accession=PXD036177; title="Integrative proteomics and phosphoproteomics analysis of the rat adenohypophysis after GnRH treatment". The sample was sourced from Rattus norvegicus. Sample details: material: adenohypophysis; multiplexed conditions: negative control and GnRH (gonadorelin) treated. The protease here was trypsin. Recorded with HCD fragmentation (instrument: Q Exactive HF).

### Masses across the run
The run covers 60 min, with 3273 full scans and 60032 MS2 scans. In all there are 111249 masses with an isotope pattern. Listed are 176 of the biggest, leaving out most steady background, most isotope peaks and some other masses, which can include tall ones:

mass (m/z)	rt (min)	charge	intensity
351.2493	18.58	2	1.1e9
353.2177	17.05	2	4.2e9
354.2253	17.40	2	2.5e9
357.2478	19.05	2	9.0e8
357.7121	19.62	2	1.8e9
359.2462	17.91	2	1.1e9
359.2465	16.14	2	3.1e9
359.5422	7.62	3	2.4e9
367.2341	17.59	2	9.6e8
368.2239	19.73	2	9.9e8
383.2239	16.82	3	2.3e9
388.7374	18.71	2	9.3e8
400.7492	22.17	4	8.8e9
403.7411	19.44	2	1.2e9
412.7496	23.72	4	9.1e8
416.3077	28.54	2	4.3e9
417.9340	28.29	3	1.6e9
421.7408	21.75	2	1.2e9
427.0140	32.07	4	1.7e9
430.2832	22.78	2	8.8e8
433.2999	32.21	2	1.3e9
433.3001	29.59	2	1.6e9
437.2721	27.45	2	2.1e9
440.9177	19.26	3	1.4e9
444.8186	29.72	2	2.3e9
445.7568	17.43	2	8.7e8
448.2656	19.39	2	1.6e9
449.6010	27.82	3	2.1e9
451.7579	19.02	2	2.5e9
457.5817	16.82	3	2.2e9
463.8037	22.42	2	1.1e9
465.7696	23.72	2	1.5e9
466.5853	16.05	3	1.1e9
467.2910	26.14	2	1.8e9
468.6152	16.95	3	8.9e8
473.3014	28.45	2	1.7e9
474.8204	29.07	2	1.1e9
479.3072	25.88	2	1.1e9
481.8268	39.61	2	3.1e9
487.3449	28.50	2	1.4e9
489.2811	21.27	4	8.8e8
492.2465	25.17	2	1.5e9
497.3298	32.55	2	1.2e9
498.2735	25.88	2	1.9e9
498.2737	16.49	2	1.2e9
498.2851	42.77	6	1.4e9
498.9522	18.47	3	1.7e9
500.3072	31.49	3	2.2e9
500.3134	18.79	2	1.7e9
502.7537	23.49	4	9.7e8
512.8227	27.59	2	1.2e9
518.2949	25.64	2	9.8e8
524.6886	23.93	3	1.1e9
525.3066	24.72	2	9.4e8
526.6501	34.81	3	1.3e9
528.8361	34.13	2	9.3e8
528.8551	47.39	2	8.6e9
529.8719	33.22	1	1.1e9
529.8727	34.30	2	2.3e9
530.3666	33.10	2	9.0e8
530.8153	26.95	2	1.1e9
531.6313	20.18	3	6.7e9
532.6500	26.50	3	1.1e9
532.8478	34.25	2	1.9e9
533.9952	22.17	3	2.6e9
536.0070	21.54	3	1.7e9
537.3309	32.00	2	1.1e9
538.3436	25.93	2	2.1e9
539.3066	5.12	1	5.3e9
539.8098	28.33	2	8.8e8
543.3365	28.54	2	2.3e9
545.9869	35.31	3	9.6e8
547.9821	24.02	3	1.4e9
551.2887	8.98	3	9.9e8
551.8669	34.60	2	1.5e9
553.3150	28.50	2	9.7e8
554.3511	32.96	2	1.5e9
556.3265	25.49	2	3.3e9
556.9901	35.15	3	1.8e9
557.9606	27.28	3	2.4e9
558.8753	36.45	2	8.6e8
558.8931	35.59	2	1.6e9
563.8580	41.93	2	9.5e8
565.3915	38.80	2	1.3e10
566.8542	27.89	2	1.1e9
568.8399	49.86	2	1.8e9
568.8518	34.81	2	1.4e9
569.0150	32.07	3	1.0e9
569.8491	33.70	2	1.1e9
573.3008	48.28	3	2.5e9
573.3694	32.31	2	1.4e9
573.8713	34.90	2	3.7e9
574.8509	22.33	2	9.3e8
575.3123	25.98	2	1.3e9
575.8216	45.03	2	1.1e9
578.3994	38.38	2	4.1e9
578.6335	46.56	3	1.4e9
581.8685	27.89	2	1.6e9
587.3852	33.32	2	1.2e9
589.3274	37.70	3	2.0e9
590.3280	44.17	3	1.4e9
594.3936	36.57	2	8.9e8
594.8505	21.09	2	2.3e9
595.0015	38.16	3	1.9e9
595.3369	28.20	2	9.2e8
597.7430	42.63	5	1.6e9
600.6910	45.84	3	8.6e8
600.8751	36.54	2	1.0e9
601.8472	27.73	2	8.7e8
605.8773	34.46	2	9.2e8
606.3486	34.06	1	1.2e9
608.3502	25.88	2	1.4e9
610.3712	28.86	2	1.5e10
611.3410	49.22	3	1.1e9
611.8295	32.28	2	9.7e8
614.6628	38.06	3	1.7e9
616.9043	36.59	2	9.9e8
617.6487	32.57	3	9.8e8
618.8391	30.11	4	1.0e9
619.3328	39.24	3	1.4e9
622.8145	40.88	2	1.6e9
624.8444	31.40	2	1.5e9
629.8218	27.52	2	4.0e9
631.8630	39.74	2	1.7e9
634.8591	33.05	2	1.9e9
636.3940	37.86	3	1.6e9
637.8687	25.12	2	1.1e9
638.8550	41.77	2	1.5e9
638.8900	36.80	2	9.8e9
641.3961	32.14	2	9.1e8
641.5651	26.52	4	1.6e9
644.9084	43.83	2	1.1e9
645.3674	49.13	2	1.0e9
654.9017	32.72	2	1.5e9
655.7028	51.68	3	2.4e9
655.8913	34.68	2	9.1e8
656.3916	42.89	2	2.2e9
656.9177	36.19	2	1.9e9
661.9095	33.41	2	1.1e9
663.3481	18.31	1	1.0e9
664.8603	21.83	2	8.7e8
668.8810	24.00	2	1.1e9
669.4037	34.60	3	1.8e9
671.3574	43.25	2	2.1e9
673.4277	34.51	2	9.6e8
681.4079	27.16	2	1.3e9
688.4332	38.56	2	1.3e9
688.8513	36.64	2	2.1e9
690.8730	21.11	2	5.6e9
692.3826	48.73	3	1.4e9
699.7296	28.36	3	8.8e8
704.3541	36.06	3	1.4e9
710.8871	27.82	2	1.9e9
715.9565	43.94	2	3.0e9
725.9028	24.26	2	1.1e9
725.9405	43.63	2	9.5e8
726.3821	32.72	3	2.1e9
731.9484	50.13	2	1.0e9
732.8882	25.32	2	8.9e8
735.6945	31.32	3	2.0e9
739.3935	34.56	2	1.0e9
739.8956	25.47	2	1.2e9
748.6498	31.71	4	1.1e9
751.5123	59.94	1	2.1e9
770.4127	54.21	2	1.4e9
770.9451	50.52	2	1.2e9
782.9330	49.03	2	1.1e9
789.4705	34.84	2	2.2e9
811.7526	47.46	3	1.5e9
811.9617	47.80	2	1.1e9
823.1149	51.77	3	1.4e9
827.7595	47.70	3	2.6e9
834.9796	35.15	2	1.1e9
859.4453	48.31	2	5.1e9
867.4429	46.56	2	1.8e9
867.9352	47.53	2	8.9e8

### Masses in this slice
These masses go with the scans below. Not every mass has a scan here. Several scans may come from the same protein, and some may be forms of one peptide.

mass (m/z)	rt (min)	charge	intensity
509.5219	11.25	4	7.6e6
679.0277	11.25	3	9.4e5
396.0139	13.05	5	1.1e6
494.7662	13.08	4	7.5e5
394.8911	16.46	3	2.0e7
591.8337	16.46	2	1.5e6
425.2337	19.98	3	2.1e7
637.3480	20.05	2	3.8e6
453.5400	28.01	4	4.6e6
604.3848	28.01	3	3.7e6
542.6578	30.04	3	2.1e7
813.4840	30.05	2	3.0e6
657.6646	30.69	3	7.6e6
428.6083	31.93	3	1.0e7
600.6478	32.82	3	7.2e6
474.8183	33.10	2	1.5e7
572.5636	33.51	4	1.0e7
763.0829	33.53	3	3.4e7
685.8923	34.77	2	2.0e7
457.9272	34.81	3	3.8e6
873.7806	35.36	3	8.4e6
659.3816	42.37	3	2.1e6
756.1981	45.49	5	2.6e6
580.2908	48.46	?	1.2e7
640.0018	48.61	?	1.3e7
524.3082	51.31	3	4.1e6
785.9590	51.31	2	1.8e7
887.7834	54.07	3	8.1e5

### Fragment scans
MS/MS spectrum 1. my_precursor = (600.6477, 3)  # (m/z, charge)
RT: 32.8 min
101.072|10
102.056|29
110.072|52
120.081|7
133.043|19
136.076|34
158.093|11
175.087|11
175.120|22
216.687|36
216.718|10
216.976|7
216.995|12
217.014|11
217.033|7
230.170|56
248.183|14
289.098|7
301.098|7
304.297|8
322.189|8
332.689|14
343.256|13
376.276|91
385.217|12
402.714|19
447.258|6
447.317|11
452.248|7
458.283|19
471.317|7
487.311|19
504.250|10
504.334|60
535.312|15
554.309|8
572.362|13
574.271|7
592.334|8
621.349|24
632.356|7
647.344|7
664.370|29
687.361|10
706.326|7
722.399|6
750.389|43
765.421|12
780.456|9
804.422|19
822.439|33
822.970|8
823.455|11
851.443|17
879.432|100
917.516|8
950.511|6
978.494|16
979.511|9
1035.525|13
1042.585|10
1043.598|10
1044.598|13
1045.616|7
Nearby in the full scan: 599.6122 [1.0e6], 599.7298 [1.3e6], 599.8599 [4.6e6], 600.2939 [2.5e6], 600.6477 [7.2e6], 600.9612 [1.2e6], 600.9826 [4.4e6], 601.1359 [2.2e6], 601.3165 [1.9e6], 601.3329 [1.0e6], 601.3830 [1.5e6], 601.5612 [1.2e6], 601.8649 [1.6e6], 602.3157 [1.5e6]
Interpreted peaks:
376.276	y_1
504.334	y_2
664.370	y_3
332.689	y_3^2
765.421	y_4
822.439	y_5
343.256	b_1
458.283	b_2
621.349	b_3
750.389	b_4
879.432	b_5
978.494	b_6
1035.525	b_7
487.311	y_2-NH3
647.344	y_3-NH3
804.422	y_5-H2O
402.714	y_5-H2O^2
452.248	y_6-H2O^2
722.399	a_4
851.443	a_5
950.511	a_6
289.098	internal C(cam)Q
101.072	immonium Q
102.056	immonium E
133.043	immonium C(cam)
136.076	immonium Y
230.170	intact tag
Plausible peptides:
- (tmt)-LDYEEVGTC(cam)QK(tmt) (99%)

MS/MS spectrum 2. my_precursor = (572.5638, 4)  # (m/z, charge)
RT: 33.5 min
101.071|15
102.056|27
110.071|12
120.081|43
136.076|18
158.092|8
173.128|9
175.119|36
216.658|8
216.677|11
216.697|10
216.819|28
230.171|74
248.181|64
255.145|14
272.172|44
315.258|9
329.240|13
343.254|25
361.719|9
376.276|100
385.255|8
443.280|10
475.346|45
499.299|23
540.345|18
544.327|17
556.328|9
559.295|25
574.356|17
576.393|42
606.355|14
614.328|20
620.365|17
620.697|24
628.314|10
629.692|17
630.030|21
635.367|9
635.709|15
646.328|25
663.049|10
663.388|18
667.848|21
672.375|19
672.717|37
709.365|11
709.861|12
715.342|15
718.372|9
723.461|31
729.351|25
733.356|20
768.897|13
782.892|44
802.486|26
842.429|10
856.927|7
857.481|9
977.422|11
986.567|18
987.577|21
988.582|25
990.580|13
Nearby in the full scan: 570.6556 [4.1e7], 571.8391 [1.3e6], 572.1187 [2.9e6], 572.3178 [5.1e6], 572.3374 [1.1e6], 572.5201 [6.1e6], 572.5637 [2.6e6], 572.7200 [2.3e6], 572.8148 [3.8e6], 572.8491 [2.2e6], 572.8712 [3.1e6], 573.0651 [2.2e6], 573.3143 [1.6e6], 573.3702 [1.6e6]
Interpreted peaks:
376.276	y_1
475.346	y_2
576.393	y_3
723.461	y_4
329.240	b_1
559.295	b_3
646.328	b_4
733.356	b_5
977.422	b_7
667.848	b_8^2
718.372	b_9^2
782.892	b_10^2
628.314	b_4-H2O
715.342	b_5-H2O
709.365	b_9-H2O^2
709.861	b_9-NH3^2
102.056	immonium E
120.081	immonium F
230.171	intact tag
Plausible peptides:
- (tmt)-VDDSSEDK(tmt)TEFTVK(tmt) (99%)

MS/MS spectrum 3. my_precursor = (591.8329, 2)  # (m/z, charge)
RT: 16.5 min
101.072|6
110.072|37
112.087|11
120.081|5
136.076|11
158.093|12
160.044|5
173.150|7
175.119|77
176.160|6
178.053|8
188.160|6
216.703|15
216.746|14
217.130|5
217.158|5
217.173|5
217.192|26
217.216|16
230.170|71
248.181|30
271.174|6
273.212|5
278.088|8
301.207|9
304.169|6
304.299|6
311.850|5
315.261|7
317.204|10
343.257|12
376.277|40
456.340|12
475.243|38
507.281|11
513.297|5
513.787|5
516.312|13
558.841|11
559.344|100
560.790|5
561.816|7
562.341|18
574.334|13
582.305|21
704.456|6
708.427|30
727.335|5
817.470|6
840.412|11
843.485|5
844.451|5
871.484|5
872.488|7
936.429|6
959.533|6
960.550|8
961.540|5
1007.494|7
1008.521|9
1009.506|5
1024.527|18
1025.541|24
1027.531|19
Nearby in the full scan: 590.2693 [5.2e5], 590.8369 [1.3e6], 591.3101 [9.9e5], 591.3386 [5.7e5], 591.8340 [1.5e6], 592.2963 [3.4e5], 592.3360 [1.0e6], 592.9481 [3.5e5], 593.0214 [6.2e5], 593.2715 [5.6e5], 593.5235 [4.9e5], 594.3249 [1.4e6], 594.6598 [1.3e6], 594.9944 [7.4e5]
Interpreted peaks:
175.119	y_1
475.243	y_3
727.335	y_5
840.412	y_6
343.257	b_1
456.340	b_2
708.427	b_4
871.484	b_5
158.093	y_1-NH3
315.261	a_1
110.072	immonium H
112.087	immonium R-NH3
136.076	immonium Y
230.170	intact tag
Plausible peptides:
- (tmt)-LLHDYHR (95%)

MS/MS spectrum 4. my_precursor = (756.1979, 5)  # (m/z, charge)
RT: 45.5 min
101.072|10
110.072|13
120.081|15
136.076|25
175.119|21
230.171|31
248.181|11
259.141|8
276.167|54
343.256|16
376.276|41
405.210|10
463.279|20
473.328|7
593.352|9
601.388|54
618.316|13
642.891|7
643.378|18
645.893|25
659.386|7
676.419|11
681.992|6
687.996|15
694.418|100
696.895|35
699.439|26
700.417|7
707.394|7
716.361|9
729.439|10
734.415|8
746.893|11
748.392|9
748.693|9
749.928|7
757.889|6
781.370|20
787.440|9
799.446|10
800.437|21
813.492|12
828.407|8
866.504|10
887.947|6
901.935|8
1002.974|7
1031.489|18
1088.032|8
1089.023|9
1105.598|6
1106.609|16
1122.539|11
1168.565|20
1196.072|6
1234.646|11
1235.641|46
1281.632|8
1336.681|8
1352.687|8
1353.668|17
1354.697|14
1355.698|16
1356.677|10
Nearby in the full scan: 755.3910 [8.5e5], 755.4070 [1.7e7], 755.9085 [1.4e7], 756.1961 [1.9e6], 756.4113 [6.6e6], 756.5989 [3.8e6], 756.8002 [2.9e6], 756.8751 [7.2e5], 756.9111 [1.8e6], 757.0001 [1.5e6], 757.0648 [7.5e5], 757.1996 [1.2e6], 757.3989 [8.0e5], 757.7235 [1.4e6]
Interpreted peaks:
376.276	y_1
601.388	y_3
729.439	y_4
866.504	y_5
645.893	y_9^2
694.418	y_10^2
463.279	y_10^3
618.316	b_3
781.370	b_4
828.407	b_12^2
901.935	b_13^2
1002.974	b_15^2
1031.489	b_16^2
687.996	b_16^3
1088.032	b_17^2
749.928	y_11-NH3^2
1122.539	b_18-H2O^2
659.386	internal PPLTIH
101.072	immonium Q
110.072	immonium H
120.081	immonium F
136.076	immonium Y
230.171	intact tag
Plausible peptides:
- (tmt)-VC(cam)EYVGTLEHTHFSDGLSQPPLTIHQPQK(tmt) (90%)

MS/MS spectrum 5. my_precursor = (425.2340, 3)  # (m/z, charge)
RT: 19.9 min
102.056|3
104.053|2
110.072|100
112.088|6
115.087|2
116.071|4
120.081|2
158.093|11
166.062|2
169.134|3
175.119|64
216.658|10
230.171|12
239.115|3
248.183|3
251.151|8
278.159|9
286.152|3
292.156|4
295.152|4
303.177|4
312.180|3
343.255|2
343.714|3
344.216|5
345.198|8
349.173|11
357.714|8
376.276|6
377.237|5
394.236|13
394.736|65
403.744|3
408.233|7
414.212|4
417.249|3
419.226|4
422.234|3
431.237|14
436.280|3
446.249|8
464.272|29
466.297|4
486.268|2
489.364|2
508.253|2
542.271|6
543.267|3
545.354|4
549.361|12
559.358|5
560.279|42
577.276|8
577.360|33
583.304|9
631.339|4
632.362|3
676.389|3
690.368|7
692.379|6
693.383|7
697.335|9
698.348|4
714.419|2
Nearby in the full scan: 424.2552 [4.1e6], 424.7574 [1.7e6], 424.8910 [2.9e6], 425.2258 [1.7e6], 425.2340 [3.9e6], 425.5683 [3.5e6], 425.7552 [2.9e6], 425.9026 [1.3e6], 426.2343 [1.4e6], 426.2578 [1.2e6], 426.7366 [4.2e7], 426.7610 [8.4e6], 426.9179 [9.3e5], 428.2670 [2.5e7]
Interpreted peaks:
175.119	y_1
303.177	y_2
431.237	y_3
560.279	y_4
697.335	y_5
349.173	y_5^2
377.237	b_1
464.272	b_2
577.360	b_3
714.419	b_4
357.714	b_4^2
422.234	b_5^2
486.268	b_6^2
158.093	y_1-NH3
286.152	y_2-NH3
414.212	y_3-NH3
542.271	y_4-H2O
436.280	a_2
549.361	a_3
419.226	prec-H2O^3
251.151	internal LH
508.253	internal LHEQ
102.056	immonium E
110.072	immonium H
112.088	immonium R-NH3
120.081	immonium F
230.171	intact tag
Plausible peptides:
- (tmt)-FSLHEQQR (99%)

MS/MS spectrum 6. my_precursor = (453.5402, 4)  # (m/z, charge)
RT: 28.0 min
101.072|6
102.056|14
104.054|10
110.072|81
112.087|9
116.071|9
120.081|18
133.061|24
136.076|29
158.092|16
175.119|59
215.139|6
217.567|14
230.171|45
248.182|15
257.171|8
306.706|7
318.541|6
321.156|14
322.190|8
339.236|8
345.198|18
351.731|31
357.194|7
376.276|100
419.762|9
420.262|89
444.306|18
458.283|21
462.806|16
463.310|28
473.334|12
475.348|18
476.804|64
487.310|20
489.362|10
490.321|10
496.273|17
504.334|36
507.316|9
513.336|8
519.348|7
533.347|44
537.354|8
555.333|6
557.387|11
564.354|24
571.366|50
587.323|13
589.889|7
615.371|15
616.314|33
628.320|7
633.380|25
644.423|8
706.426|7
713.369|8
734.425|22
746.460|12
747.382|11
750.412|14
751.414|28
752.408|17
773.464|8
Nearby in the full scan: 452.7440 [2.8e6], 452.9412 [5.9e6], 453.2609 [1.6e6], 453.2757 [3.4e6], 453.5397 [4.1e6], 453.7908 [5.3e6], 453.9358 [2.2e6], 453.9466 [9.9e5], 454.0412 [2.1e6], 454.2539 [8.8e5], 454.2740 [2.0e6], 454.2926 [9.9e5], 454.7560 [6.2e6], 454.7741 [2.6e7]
Interpreted peaks:
376.276	y_1
504.334	y_2
633.380	y_3
746.460	y_4
351.731	b_2^2
420.262	b_3^2
476.804	b_4^2
533.347	b_5^2
589.889	b_6^2
487.310	y_2-NH3
615.371	y_3-H2O
101.072	immonium Q
102.056	immonium E
110.072	immonium H
230.171	intact tag
Plausible peptides:
- (tmt)-K(tmt)DHLLLEQK(tmt) (99%)

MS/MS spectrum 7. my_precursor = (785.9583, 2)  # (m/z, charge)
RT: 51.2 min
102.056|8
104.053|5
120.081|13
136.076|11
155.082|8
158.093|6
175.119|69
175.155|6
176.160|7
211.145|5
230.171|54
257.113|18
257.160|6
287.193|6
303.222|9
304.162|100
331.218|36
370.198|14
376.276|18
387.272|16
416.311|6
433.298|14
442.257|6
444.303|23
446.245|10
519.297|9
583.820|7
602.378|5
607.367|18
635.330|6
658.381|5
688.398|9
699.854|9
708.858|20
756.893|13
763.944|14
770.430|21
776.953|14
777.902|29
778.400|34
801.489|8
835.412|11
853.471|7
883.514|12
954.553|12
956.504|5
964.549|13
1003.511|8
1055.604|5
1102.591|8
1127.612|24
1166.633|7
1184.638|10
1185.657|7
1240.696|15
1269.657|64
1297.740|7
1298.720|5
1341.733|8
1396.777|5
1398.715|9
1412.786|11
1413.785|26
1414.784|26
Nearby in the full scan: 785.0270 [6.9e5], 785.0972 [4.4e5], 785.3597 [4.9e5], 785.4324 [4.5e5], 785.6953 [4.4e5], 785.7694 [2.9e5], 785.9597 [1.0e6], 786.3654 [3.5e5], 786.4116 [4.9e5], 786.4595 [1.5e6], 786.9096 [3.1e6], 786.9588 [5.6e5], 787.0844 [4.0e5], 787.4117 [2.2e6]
Interpreted peaks:
175.119	y_1
387.272	y_3
688.398	y_6
801.489	y_7
964.549	y_8
1127.612	y_9
1240.696	y_10
331.218	b_1
444.303	b_2
607.367	b_3
770.430	b_4
883.514	b_5
954.553	b_6
1055.604	b_7
1184.638	b_8
158.093	y_1-NH3
257.160	y_2-NH3
1166.633	b_8-H2O
303.222	a_1
416.311	a_2
776.953	prec-H2O^2
102.056	immonium E
136.076	immonium Y
230.171	intact tag
Plausible peptides:
- (tmt)-TIYYLATELVR (99%)

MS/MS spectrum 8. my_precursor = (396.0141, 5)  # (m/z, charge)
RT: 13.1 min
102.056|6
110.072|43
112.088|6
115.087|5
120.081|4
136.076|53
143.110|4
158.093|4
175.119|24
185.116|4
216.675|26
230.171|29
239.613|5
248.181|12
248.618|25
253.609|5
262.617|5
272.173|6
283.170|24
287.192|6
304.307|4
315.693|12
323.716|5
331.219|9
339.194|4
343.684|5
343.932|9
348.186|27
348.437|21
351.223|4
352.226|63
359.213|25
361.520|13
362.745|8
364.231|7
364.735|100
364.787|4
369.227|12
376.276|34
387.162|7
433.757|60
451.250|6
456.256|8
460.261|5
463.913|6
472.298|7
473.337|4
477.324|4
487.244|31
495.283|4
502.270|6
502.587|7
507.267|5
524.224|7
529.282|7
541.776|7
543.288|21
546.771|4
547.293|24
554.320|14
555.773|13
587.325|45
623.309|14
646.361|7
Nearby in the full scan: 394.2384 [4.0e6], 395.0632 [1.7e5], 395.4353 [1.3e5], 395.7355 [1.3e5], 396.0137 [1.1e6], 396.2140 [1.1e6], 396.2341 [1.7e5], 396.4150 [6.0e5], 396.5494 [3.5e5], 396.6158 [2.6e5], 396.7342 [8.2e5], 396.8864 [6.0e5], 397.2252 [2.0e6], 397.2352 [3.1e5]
Interpreted peaks:
175.119	y_1
323.716	y_3^2
352.226	y_4^2
433.757	y_5^2
463.913	y_9^3
359.213	b_1
472.298	b_2
587.325	b_3
487.244	b_6^2
555.773	b_7^2
158.093	y_1-NH3
546.771	b_7-H2O^2
331.219	a_1
387.162	internal DDR
524.224	internal DRDH
102.056	immonium E
110.072	immonium H
112.088	immonium R-NH3
136.076	immonium Y
230.171	intact tag
Plausible peptides:
- (tmt)-ELDDRDHYGNK(tmt)R (99%)
Probable co-eluting peptide: (tmt)-ETSVSSPPR, 3+, precursor 396.89. Ions: y_2 272.173, y_3 369.227, y_4 456.256, b_2 460.261, y_5 543.288, b_3 547.293, b_4 646.361

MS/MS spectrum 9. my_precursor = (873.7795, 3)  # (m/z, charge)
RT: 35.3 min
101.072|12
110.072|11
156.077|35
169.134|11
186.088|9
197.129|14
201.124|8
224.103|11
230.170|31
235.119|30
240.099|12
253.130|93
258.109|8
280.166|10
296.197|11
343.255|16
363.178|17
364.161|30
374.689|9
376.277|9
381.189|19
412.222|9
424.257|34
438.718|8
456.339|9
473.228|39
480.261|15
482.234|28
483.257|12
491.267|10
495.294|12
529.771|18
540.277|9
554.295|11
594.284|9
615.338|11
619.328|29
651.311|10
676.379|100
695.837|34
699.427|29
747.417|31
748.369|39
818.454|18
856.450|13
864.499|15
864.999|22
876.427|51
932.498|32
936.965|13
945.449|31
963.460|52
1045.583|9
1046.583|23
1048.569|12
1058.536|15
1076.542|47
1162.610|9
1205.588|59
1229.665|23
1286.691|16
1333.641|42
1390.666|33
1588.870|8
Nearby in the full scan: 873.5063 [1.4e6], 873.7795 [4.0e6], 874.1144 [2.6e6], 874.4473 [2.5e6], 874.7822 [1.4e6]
Interpreted peaks:
156.077	y_1
253.130	y_2
381.189	y_3
480.261	y_4
676.379	y_6
747.417	y_7
818.454	y_8
932.498	y_9
1045.583	y_10
1229.665	y_12
615.338	y_12^2
1286.691	y_13
491.267	b_3
619.328	b_4
748.369	b_5
876.427	b_6
963.460	b_7
1076.542	b_8
1205.588	b_9
1333.641	b_10
1390.666	b_11
235.119	y_2-H2O
363.178	y_3-H2O
364.161	y_3-NH3
945.449	b_7-H2O
1058.536	b_8-H2O
169.134	internal PV-CO
186.088	internal QG
197.129	internal PV
201.124	internal SL
240.099	internal QE-H2O
258.109	internal QE
296.197	internal PVV
412.222	internal PSLN
424.257	internal PVVQ
483.257	internal PSLNA
554.295	internal PSLNAA
101.072	immonium Q
110.072	immonium H
230.170	intact tag
Plausible peptides:
- (tmt)-SSSQEQSLEQGPSLNAAPVVQPH (99%)

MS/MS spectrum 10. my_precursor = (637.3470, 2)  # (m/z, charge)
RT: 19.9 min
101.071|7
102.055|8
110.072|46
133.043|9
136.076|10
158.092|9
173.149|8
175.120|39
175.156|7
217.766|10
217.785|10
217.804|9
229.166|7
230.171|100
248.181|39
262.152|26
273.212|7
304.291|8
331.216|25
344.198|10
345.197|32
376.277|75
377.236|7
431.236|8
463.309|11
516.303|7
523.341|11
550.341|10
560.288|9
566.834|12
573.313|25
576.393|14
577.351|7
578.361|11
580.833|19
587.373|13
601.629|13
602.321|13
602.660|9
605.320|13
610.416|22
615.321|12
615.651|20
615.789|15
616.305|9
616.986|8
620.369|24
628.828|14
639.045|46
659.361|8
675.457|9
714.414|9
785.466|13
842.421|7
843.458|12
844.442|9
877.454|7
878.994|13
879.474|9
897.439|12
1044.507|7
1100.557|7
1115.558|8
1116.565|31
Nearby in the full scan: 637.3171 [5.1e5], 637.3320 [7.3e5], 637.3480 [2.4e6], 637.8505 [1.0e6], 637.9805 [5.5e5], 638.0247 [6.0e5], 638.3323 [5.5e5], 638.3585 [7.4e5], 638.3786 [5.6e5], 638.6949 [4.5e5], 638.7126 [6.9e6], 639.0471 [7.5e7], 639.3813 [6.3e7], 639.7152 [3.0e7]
The same neutral mass as scan 5, in a different charge state and at about the same time. The peaks in common include that scan's b_1, b_3, b_4, y_1, y_3 and y_4.
Interpreted peaks:
175.120	y_1
431.236	y_3
560.288	y_4
897.439	y_7
377.236	b_1
577.351	b_3
714.414	b_4
843.458	b_5
158.092	y_1-NH3
628.828	prec-NH3^2
101.071	immonium Q
102.055	immonium E
110.072	immonium H
230.171	intact tag
Plausible peptides:
- (tmt)-FSLHEQQR (95%)

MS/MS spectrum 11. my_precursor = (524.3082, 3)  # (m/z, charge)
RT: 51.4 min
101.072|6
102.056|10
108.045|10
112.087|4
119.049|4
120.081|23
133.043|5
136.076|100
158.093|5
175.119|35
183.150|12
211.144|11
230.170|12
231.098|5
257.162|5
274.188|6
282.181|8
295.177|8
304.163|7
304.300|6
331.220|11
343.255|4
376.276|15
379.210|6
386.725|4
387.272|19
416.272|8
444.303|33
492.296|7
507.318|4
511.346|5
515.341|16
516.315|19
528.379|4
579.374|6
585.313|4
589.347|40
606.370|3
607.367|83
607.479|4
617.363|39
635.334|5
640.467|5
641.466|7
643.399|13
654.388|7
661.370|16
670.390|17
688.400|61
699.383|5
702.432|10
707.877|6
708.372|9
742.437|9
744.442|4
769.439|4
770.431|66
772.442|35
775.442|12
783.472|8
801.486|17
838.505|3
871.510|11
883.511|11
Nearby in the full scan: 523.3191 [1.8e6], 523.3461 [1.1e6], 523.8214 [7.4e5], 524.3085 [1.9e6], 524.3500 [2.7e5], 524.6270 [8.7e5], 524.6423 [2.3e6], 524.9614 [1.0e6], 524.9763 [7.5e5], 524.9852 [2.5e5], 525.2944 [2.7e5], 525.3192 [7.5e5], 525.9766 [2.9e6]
The same neutral mass as scan 7, in a different charge state and at about the same time. Shared peaks include scan 7's b_2, b_3, b_4, b_5, y_1, y_3, y_6 and y_7.
Interpreted peaks:
175.119	y_1
274.188	y_2
387.272	y_3
516.315	y_4
617.363	y_5
688.400	y_6
801.486	y_7
331.220	b_1
444.303	b_2
607.367	b_3
770.431	b_4
883.511	b_5
158.093	y_1-NH3
257.162	y_2-NH3
670.390	y_6-H2O
783.472	y_7-H2O
579.374	a_3
742.437	a_4
231.098	internal TE
102.056	immonium E
112.087	immonium R-NH3
136.076	immonium Y
230.170	intact tag
Plausible peptides:
- (tmt)-TIYYLATELVR (99%)

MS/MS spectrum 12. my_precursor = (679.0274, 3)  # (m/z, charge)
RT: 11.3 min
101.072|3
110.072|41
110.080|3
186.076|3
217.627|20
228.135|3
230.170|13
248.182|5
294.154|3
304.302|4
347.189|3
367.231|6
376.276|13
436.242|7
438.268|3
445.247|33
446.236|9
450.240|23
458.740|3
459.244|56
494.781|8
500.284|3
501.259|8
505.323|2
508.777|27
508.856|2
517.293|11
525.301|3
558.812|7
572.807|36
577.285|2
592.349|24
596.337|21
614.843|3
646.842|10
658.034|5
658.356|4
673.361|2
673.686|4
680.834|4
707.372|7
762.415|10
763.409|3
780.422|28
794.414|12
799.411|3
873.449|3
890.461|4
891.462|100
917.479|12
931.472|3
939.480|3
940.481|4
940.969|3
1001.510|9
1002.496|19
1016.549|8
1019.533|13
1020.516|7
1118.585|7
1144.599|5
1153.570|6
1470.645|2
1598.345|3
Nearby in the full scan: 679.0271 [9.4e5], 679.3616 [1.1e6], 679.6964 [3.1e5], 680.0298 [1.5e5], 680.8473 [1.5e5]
Interpreted peaks:
376.276	y_1
505.323	y_2
592.349	y_3
707.372	y_4
794.414	y_5
891.462	y_6
446.236	y_6^2
1019.533	y_7
1118.585	y_8
799.411	y_13^2
367.231	b_1
438.268	b_2
525.301	b_3
596.337	b_4
780.422	b_6
917.479	b_7
459.244	b_7^2
1016.549	b_8
508.777	b_8^2
1144.599	b_9
572.807	b_9^2
873.449	y_6-H2O
1001.510	y_7-H2O
1002.496	y_7-NH3
501.259	y_7-H2O^2
762.415	b_6-H2O
450.240	b_7-H2O^2
673.361	prec-NH3^3
228.135	internal VQ
101.072	immonium Q
110.072	immonium H
230.170	intact tag
Plausible peptides:
- (tmt)-HASAPSHVQPSDSEK(tmt) (99%)

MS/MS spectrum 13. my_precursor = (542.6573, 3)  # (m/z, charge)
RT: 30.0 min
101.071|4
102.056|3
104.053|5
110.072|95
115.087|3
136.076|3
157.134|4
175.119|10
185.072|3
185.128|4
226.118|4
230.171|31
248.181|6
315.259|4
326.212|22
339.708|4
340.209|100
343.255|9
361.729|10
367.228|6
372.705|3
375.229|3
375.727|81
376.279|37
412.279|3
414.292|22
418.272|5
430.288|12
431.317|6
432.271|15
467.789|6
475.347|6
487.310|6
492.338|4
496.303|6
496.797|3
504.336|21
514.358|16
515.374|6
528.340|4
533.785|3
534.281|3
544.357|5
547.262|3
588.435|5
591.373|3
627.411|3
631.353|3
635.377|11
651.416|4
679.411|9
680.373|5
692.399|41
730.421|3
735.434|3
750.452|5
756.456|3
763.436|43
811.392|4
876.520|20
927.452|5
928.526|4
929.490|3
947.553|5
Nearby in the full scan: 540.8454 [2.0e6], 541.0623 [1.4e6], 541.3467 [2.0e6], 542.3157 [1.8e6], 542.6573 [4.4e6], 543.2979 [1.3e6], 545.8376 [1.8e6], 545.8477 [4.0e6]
Interpreted peaks:
376.279	y_1
504.336	y_2
635.377	y_3
692.399	y_4
763.436	y_5
876.520	y_6
947.553	y_7
343.255	b_1
414.292	b_2
679.411	b_4
340.209	b_4^2
750.452	b_5
375.727	b_5^2
432.271	b_6^2
467.789	b_7^2
496.303	b_8^2
487.310	y_2-NH3
315.259	a_1
514.358	a_3
651.416	a_4
157.134	internal AL-CO
185.128	internal AL
101.071	immonium Q
104.053	immonium M
110.072	immonium H
230.171	intact tag
Plausible peptides:
- (tmt)-LAQHALAGMQK(tmt) (99%)

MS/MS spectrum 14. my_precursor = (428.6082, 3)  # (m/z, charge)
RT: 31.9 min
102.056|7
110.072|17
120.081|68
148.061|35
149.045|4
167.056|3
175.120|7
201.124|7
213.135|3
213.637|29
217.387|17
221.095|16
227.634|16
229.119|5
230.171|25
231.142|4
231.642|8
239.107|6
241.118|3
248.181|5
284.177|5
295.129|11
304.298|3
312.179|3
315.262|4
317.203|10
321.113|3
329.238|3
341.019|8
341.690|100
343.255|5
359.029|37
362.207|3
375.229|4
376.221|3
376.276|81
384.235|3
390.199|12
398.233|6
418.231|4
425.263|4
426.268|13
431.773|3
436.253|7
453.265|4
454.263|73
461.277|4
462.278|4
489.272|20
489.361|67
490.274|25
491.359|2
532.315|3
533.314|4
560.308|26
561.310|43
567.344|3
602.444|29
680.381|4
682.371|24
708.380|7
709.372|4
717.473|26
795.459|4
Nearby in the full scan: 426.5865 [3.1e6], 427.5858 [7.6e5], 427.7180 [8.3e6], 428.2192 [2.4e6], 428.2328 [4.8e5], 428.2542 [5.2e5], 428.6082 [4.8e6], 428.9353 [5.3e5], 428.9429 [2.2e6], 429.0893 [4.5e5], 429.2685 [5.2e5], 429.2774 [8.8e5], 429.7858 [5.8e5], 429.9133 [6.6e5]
Interpreted peaks:
376.276	y_1
489.361	y_2
602.444	y_3
717.473	y_4
317.203	b_1
454.263	b_2
227.634	b_2^2
567.344	b_3
284.177	b_3^2
682.371	b_4
341.690	b_4^2
795.459	b_5
398.233	b_5^2
436.253	b_2-H2O
426.268	a_2
201.124	internal LD-CO
229.119	internal LD
110.072	immonium H
230.171	intact tag
Plausible peptides:
- (tmt)-SHLDLLK(tmt) (65%)
- (tmt)-SHLDLIK(tmt) (30%)
Mass alone cannot separate the I and L versions.

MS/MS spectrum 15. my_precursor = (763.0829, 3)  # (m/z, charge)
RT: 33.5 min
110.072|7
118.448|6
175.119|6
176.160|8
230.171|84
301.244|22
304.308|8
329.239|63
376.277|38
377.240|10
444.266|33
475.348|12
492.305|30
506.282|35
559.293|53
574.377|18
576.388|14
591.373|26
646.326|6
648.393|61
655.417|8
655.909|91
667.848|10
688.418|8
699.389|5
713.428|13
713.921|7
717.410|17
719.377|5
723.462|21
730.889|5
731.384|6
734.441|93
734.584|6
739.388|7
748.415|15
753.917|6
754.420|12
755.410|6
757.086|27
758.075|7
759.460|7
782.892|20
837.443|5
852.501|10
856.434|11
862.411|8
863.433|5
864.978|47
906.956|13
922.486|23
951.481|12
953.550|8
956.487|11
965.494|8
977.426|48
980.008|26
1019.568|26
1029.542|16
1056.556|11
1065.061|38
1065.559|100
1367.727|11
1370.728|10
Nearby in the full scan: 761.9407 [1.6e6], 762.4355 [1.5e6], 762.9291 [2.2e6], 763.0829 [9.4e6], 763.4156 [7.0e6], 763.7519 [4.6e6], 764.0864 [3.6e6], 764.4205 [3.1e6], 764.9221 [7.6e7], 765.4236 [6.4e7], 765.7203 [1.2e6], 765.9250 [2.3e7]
The same neutral mass as scan 2, at another charge and at about the same time. The peaks in common include that scan's b_4, b_7, b_8^2, b_10^2, y_1, y_2, y_3 and y_4.
Interpreted peaks:
376.277	y_1
475.348	y_2
576.388	y_3
723.462	y_4
852.501	y_5
953.550	y_6
655.909	y_7^2
713.428	y_8^2
864.978	y_11^2
922.486	y_12^2
980.008	y_13^2
329.239	b_1
444.266	b_2
559.293	b_3
646.326	b_4
862.411	b_6
977.426	b_7
667.848	b_8^2
782.892	b_10^2
856.434	b_11^2
906.956	b_12^2
956.487	b_13^2
301.244	a_1
757.086	prec-H2O^3
230.171	intact tag
Plausible peptides:
- (tmt)-VDDSSEDK(tmt)TEFTVK(tmt) (99%)
Probable co-eluting peptide: (tmt)-FEPYANPTK(tmt), 2+, precursor 762.93. Ions: b_2 506.282, y_3 574.377, y_4 688.418, y_5 759.460, b_6 951.481, y_7 1019.568

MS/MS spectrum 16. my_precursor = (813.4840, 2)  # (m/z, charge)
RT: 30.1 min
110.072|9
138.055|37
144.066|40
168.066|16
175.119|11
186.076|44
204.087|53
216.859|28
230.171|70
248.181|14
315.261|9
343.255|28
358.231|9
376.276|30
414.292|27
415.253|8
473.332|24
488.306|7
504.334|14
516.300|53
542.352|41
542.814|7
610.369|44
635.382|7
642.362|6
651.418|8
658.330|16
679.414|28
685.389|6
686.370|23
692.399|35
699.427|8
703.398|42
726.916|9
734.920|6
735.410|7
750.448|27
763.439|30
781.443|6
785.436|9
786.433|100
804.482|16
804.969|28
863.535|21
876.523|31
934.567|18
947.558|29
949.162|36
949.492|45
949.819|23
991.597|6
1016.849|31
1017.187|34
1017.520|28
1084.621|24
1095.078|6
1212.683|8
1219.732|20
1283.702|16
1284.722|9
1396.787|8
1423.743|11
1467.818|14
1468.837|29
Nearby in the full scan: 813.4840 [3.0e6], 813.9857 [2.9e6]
Same neutral mass as scan 13, at another charge and at about the same time. Shared peaks include that scan's b_5, y_1, y_2, y_3, y_4, y_5, y_6 and y_7.
Interpreted peaks:
376.276	y_1
504.334	y_2
635.382	y_3
692.399	y_4
763.439	y_5
876.523	y_6
947.558	y_7
1084.621	y_8
542.814	y_8^2
1212.683	y_9
1283.702	y_10
642.362	y_10^2
343.255	b_1
414.292	b_2
542.352	b_3
679.414	b_4
750.448	b_5
863.535	b_6
934.567	b_7
991.597	b_8
315.261	a_1
651.418	a_4
804.482	prec-H2O^2
804.969	prec-NH3^2
110.072	immonium H
230.171	intact tag
Plausible peptides:
- (tmt)-LAQHALAGMQK(tmt) (99%)

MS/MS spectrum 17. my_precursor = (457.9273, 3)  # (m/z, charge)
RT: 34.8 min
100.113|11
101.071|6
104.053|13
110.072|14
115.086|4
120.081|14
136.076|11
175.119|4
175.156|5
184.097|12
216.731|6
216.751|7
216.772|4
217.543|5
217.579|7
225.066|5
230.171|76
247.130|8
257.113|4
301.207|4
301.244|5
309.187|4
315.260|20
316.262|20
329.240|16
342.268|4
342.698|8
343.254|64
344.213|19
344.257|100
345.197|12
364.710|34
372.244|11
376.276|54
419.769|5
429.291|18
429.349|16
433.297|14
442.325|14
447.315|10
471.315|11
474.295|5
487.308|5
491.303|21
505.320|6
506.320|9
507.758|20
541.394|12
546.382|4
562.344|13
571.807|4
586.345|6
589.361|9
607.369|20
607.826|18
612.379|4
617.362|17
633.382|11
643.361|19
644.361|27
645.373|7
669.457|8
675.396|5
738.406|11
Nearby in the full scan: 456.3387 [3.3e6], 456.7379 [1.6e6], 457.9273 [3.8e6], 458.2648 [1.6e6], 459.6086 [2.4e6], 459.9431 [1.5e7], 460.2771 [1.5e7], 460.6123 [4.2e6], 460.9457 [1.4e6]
Interpreted peaks:
376.276	y_1
491.303	y_2
562.344	y_3
633.382	y_4
343.254	b_1
506.320	b_2
607.369	b_3
738.406	b_4
589.361	b_3-H2O
315.260	a_1
104.053	immonium M
136.076	immonium Y
230.171	intact tag
Plausible peptides:
- (tmt)-IYTMAADK(tmt) isolated at M+1 (90%)

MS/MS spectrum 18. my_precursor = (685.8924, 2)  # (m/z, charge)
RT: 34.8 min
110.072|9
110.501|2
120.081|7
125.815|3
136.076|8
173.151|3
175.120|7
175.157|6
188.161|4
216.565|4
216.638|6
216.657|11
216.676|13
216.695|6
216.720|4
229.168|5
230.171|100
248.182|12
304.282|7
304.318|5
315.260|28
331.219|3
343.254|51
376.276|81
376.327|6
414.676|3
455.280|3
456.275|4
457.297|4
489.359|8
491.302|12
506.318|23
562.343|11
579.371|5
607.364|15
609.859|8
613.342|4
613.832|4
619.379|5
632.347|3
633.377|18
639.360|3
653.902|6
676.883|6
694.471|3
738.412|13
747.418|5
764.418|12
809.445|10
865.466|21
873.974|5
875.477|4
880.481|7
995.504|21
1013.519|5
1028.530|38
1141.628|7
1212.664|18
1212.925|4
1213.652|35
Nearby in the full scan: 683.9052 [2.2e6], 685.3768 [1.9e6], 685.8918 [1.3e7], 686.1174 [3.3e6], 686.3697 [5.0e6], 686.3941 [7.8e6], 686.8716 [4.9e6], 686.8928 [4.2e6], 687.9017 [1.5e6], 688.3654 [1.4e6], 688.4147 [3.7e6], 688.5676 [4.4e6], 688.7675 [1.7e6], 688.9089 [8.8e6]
Interpreted peaks:
376.276	y_1
491.302	y_2
562.343	y_3
633.377	y_4
764.418	y_5
865.466	y_6
1028.530	y_7
343.254	b_1
506.318	b_2
607.364	b_3
738.412	b_4
809.445	b_5
880.481	b_6
995.504	b_7
315.260	a_1
579.371	a_3
676.883	prec-H2O^2
136.076	immonium Y
230.171	intact tag
Plausible peptides:
- (tmt)-IYTMAADK(tmt) (99%)

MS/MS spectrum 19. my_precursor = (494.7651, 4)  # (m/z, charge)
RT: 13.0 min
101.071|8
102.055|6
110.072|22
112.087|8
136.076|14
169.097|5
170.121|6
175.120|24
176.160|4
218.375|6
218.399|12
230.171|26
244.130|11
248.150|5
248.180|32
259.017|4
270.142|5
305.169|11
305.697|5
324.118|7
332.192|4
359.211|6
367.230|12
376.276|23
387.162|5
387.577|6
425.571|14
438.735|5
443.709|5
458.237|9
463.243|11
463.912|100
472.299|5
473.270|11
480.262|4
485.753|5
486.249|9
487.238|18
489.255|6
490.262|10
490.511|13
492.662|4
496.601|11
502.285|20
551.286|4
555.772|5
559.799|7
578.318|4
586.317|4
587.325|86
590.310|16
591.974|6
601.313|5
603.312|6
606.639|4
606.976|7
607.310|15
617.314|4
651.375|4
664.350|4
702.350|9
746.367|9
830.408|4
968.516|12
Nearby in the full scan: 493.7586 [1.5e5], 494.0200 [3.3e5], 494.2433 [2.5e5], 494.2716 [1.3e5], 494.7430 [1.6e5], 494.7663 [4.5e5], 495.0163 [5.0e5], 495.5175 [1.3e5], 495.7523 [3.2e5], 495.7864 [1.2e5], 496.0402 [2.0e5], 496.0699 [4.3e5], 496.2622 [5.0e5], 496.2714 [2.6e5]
The same neutral mass as scan 8, in a different charge state and at about the same time. The peaks in common include that scan's b_1, b_2, b_3, b_6^2, b_7^2, y_1 and y_9^3.
Interpreted peaks:
175.120	y_1
502.285	y_6^2
559.799	y_7^2
425.571	y_8^3
463.912	y_9^3
359.211	b_1
472.299	b_2
587.325	b_3
702.350	b_4
487.238	b_6^2
555.772	b_7^2
601.313	b_11^3
551.286	y_7-NH3^2
490.262	prec-H2O^4
490.511	prec-NH3^4
387.162	internal DDR
102.055	immonium E
110.072	immonium H
112.087	immonium R-NH3
136.076	immonium Y
230.171	intact tag
Plausible peptides:
- (tmt)-ELDDRDHYGNK(tmt)R (99%)

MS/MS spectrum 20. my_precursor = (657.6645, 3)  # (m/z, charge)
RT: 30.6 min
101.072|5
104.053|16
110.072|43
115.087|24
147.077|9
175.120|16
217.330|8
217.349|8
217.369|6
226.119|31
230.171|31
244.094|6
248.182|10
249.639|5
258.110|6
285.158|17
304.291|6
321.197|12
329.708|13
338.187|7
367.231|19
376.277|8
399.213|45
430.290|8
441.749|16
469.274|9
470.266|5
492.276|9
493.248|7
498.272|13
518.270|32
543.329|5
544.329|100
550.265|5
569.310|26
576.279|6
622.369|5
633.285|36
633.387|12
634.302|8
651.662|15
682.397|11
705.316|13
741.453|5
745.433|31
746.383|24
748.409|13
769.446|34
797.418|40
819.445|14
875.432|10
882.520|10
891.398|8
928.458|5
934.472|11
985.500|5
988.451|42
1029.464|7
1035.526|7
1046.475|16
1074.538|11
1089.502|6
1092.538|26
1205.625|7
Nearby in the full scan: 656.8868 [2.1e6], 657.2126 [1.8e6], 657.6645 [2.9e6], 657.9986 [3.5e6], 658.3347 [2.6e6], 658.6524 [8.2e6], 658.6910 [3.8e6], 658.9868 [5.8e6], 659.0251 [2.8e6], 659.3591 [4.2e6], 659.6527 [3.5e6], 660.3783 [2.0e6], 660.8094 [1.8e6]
Interpreted peaks:
175.120	y_1
576.279	y_5
705.316	y_6
891.398	y_7
988.451	y_8
1089.502	y_9
745.433	b_5
441.749	b_6^2
492.276	b_7^2
651.662	prec-H2O^3
110.072	immonium H
230.171	intact tag
Plausible peptides:
- (tmt)-VLSSEHTPWETGNER (90%)
Probable co-eluting peptide: (tmt)-HMALDMGNEIDTQNR, 3+, precursor 658.65. Ions: b_2 498.272, y_4 518.270, b_3 569.310, b_4 682.397, y_6 746.383, b_5 797.418, y_7 875.432, b_6 928.458

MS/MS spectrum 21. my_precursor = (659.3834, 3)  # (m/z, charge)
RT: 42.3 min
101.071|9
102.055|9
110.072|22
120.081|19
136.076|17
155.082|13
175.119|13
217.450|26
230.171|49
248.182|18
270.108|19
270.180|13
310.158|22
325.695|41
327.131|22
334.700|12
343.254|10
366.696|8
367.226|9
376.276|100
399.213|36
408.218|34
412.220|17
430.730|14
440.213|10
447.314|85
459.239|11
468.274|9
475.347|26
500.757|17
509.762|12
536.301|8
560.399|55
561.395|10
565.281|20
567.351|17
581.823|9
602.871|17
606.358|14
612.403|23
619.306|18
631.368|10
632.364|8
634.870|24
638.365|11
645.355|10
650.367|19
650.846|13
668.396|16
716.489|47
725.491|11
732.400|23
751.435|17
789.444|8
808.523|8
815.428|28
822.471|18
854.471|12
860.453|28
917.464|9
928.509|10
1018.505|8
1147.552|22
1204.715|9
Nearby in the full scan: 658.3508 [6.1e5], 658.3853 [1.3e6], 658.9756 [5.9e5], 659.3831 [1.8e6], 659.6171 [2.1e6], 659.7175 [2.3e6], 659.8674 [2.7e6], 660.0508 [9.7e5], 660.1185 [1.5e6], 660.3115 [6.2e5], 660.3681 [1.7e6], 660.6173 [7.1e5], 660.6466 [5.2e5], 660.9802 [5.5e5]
Interpreted peaks:
376.276	y_1
447.314	y_2
560.399	y_3
716.489	y_5
619.306	b_3
732.400	b_4
860.453	b_5
917.464	b_6
1018.505	b_7
1147.552	b_8
668.396	b_4-CH4SO
270.180	internal IGV
101.071	immonium Q
102.055	immonium E
230.171	intact tag
Plausible peptides:
- (tmt)-QNM(ox)LQGTEIGVLAK(tmt) (99%)

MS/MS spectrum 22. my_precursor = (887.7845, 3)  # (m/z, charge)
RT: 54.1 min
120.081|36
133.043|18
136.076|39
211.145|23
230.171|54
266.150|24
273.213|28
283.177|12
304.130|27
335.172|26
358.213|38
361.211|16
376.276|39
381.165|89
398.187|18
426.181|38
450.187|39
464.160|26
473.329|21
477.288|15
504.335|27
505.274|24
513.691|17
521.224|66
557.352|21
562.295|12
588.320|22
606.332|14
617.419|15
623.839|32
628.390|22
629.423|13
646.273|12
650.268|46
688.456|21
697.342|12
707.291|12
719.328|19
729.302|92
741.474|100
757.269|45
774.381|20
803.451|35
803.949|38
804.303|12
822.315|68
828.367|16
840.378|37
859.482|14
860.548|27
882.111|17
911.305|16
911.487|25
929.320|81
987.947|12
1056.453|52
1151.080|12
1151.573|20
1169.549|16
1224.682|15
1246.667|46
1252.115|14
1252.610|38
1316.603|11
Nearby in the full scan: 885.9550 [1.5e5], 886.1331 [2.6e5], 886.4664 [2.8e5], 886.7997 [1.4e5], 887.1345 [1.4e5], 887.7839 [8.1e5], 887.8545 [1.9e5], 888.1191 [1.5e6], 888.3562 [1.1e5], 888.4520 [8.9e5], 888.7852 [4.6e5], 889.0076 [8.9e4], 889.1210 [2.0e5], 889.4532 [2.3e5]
Interpreted peaks:
376.276	y_1
504.335	y_2
617.419	y_3
688.456	y_4
1246.667	y_8
623.839	y_8^2
803.451	y_11^2
911.487	y_13^2
361.211	b_1
840.378	b_5
1056.453	b_7
1316.603	b_9
882.111	prec-NH3^3
120.081	immonium F
136.076	immonium Y
230.171	intact tag
803.949	y_11^2 iso1
Plausible peptides:
- (tmt)-MSNYDTDLFVPYFEAIQK(tmt) plus a sodium ion in place of a proton (+21.982 Da), site not determined (90%)

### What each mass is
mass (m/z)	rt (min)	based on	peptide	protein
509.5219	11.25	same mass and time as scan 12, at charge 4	(tmt)-HASAPSHVQPSDSEK(tmt)	Tbc1d4
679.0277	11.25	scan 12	(tmt)-HASAPSHVQPSDSEK(tmt)	Tbc1d4
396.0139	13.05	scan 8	(tmt)-ELDDRDHYGNK(tmt)R	Polr2b
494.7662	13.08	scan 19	(tmt)-ELDDRDHYGNK(tmt)R	Polr2b
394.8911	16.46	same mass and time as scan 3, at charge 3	(tmt)-LLHDYHR	Tbc1d4
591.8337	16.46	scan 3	(tmt)-LLHDYHR	Tbc1d4
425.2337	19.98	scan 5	(tmt)-FSLHEQQR	Tbc1d4
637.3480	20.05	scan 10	(tmt)-FSLHEQQR	Tbc1d4
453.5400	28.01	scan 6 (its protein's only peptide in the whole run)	(tmt)-K(tmt)DHLLLEQK(tmt)	Tsc1 (rests on one peptide)
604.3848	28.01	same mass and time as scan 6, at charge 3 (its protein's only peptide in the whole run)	(tmt)-K(tmt)DHLLLEQK(tmt)	Tsc1 (rests on one peptide)
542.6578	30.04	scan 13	(tmt)-LAQHALAGMQK(tmt)	Arfgef3
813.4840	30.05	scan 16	(tmt)-LAQHALAGMQK(tmt)	Arfgef3
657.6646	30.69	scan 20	(tmt)-VLSSEHTPWETGNER	Arfgef3
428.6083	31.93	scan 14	(tmt)-SHLDLLK(tmt) (I or L uncertain)	Arfgef3
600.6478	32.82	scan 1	(tmt)-LDYEEVGTC(cam)QK(tmt)	Tbc1d4
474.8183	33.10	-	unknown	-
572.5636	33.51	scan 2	(tmt)-VDDSSEDK(tmt)TEFTVK(tmt)	Aars1
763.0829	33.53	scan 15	(tmt)-VDDSSEDK(tmt)TEFTVK(tmt)	Aars1
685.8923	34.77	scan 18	(tmt)-IYTMAADK(tmt)	Arfgef3
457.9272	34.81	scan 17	(tmt)-IYTMAADK(tmt) isolated at M+1	Arfgef3
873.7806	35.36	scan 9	(tmt)-SSSQEQSLEQGPSLNAAPVVQPH	Arfgef3
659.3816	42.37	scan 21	(tmt)-QNM(ox)LQGTEIGVLAK(tmt)	Ak3
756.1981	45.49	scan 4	(tmt)-VC(cam)EYVGTLEHTHFSDGLSQPPLTIHQPQK(tmt)	Arfgef3
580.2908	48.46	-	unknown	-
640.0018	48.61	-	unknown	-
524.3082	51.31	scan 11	(tmt)-TIYYLATELVR	Arfgef3
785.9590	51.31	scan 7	(tmt)-TIYYLATELVR	Arfgef3
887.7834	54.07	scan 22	(tmt)-MSNYDTDLFVPYFEAIQK(tmt), carrying a sodium ion in place of a proton (+21.982 Da) at an undetermined site	Aars1

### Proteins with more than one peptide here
- Scans 1, 3, 5, 10 and 12: 4 peptides of TBC1 domain family member 4 (Tbc1d4, D3ZGN0). These scans cover residues 229-236, 348-362, 887-897 and 1071-1077 of its 1308 residues.
- Scans 2, 15 and 22: 2 peptides of Alanine--tRNA ligase, cytoplasmic (Aars1, P50475). These scans cover residues 255-272 and 551-564 of its 968 residues.
- Scans 4, 7, 9, 11, 13, 14, 16, 17, 18 and 20: 7 peptides of ARFGEF family member 3 (Arfgef3, A0A8I5ZMK5). These scans cover residues 64-74, 321-331, 399-405, 485-499, 1014-1042, 1057-1079 and 2007-2014 of its 2171 residues.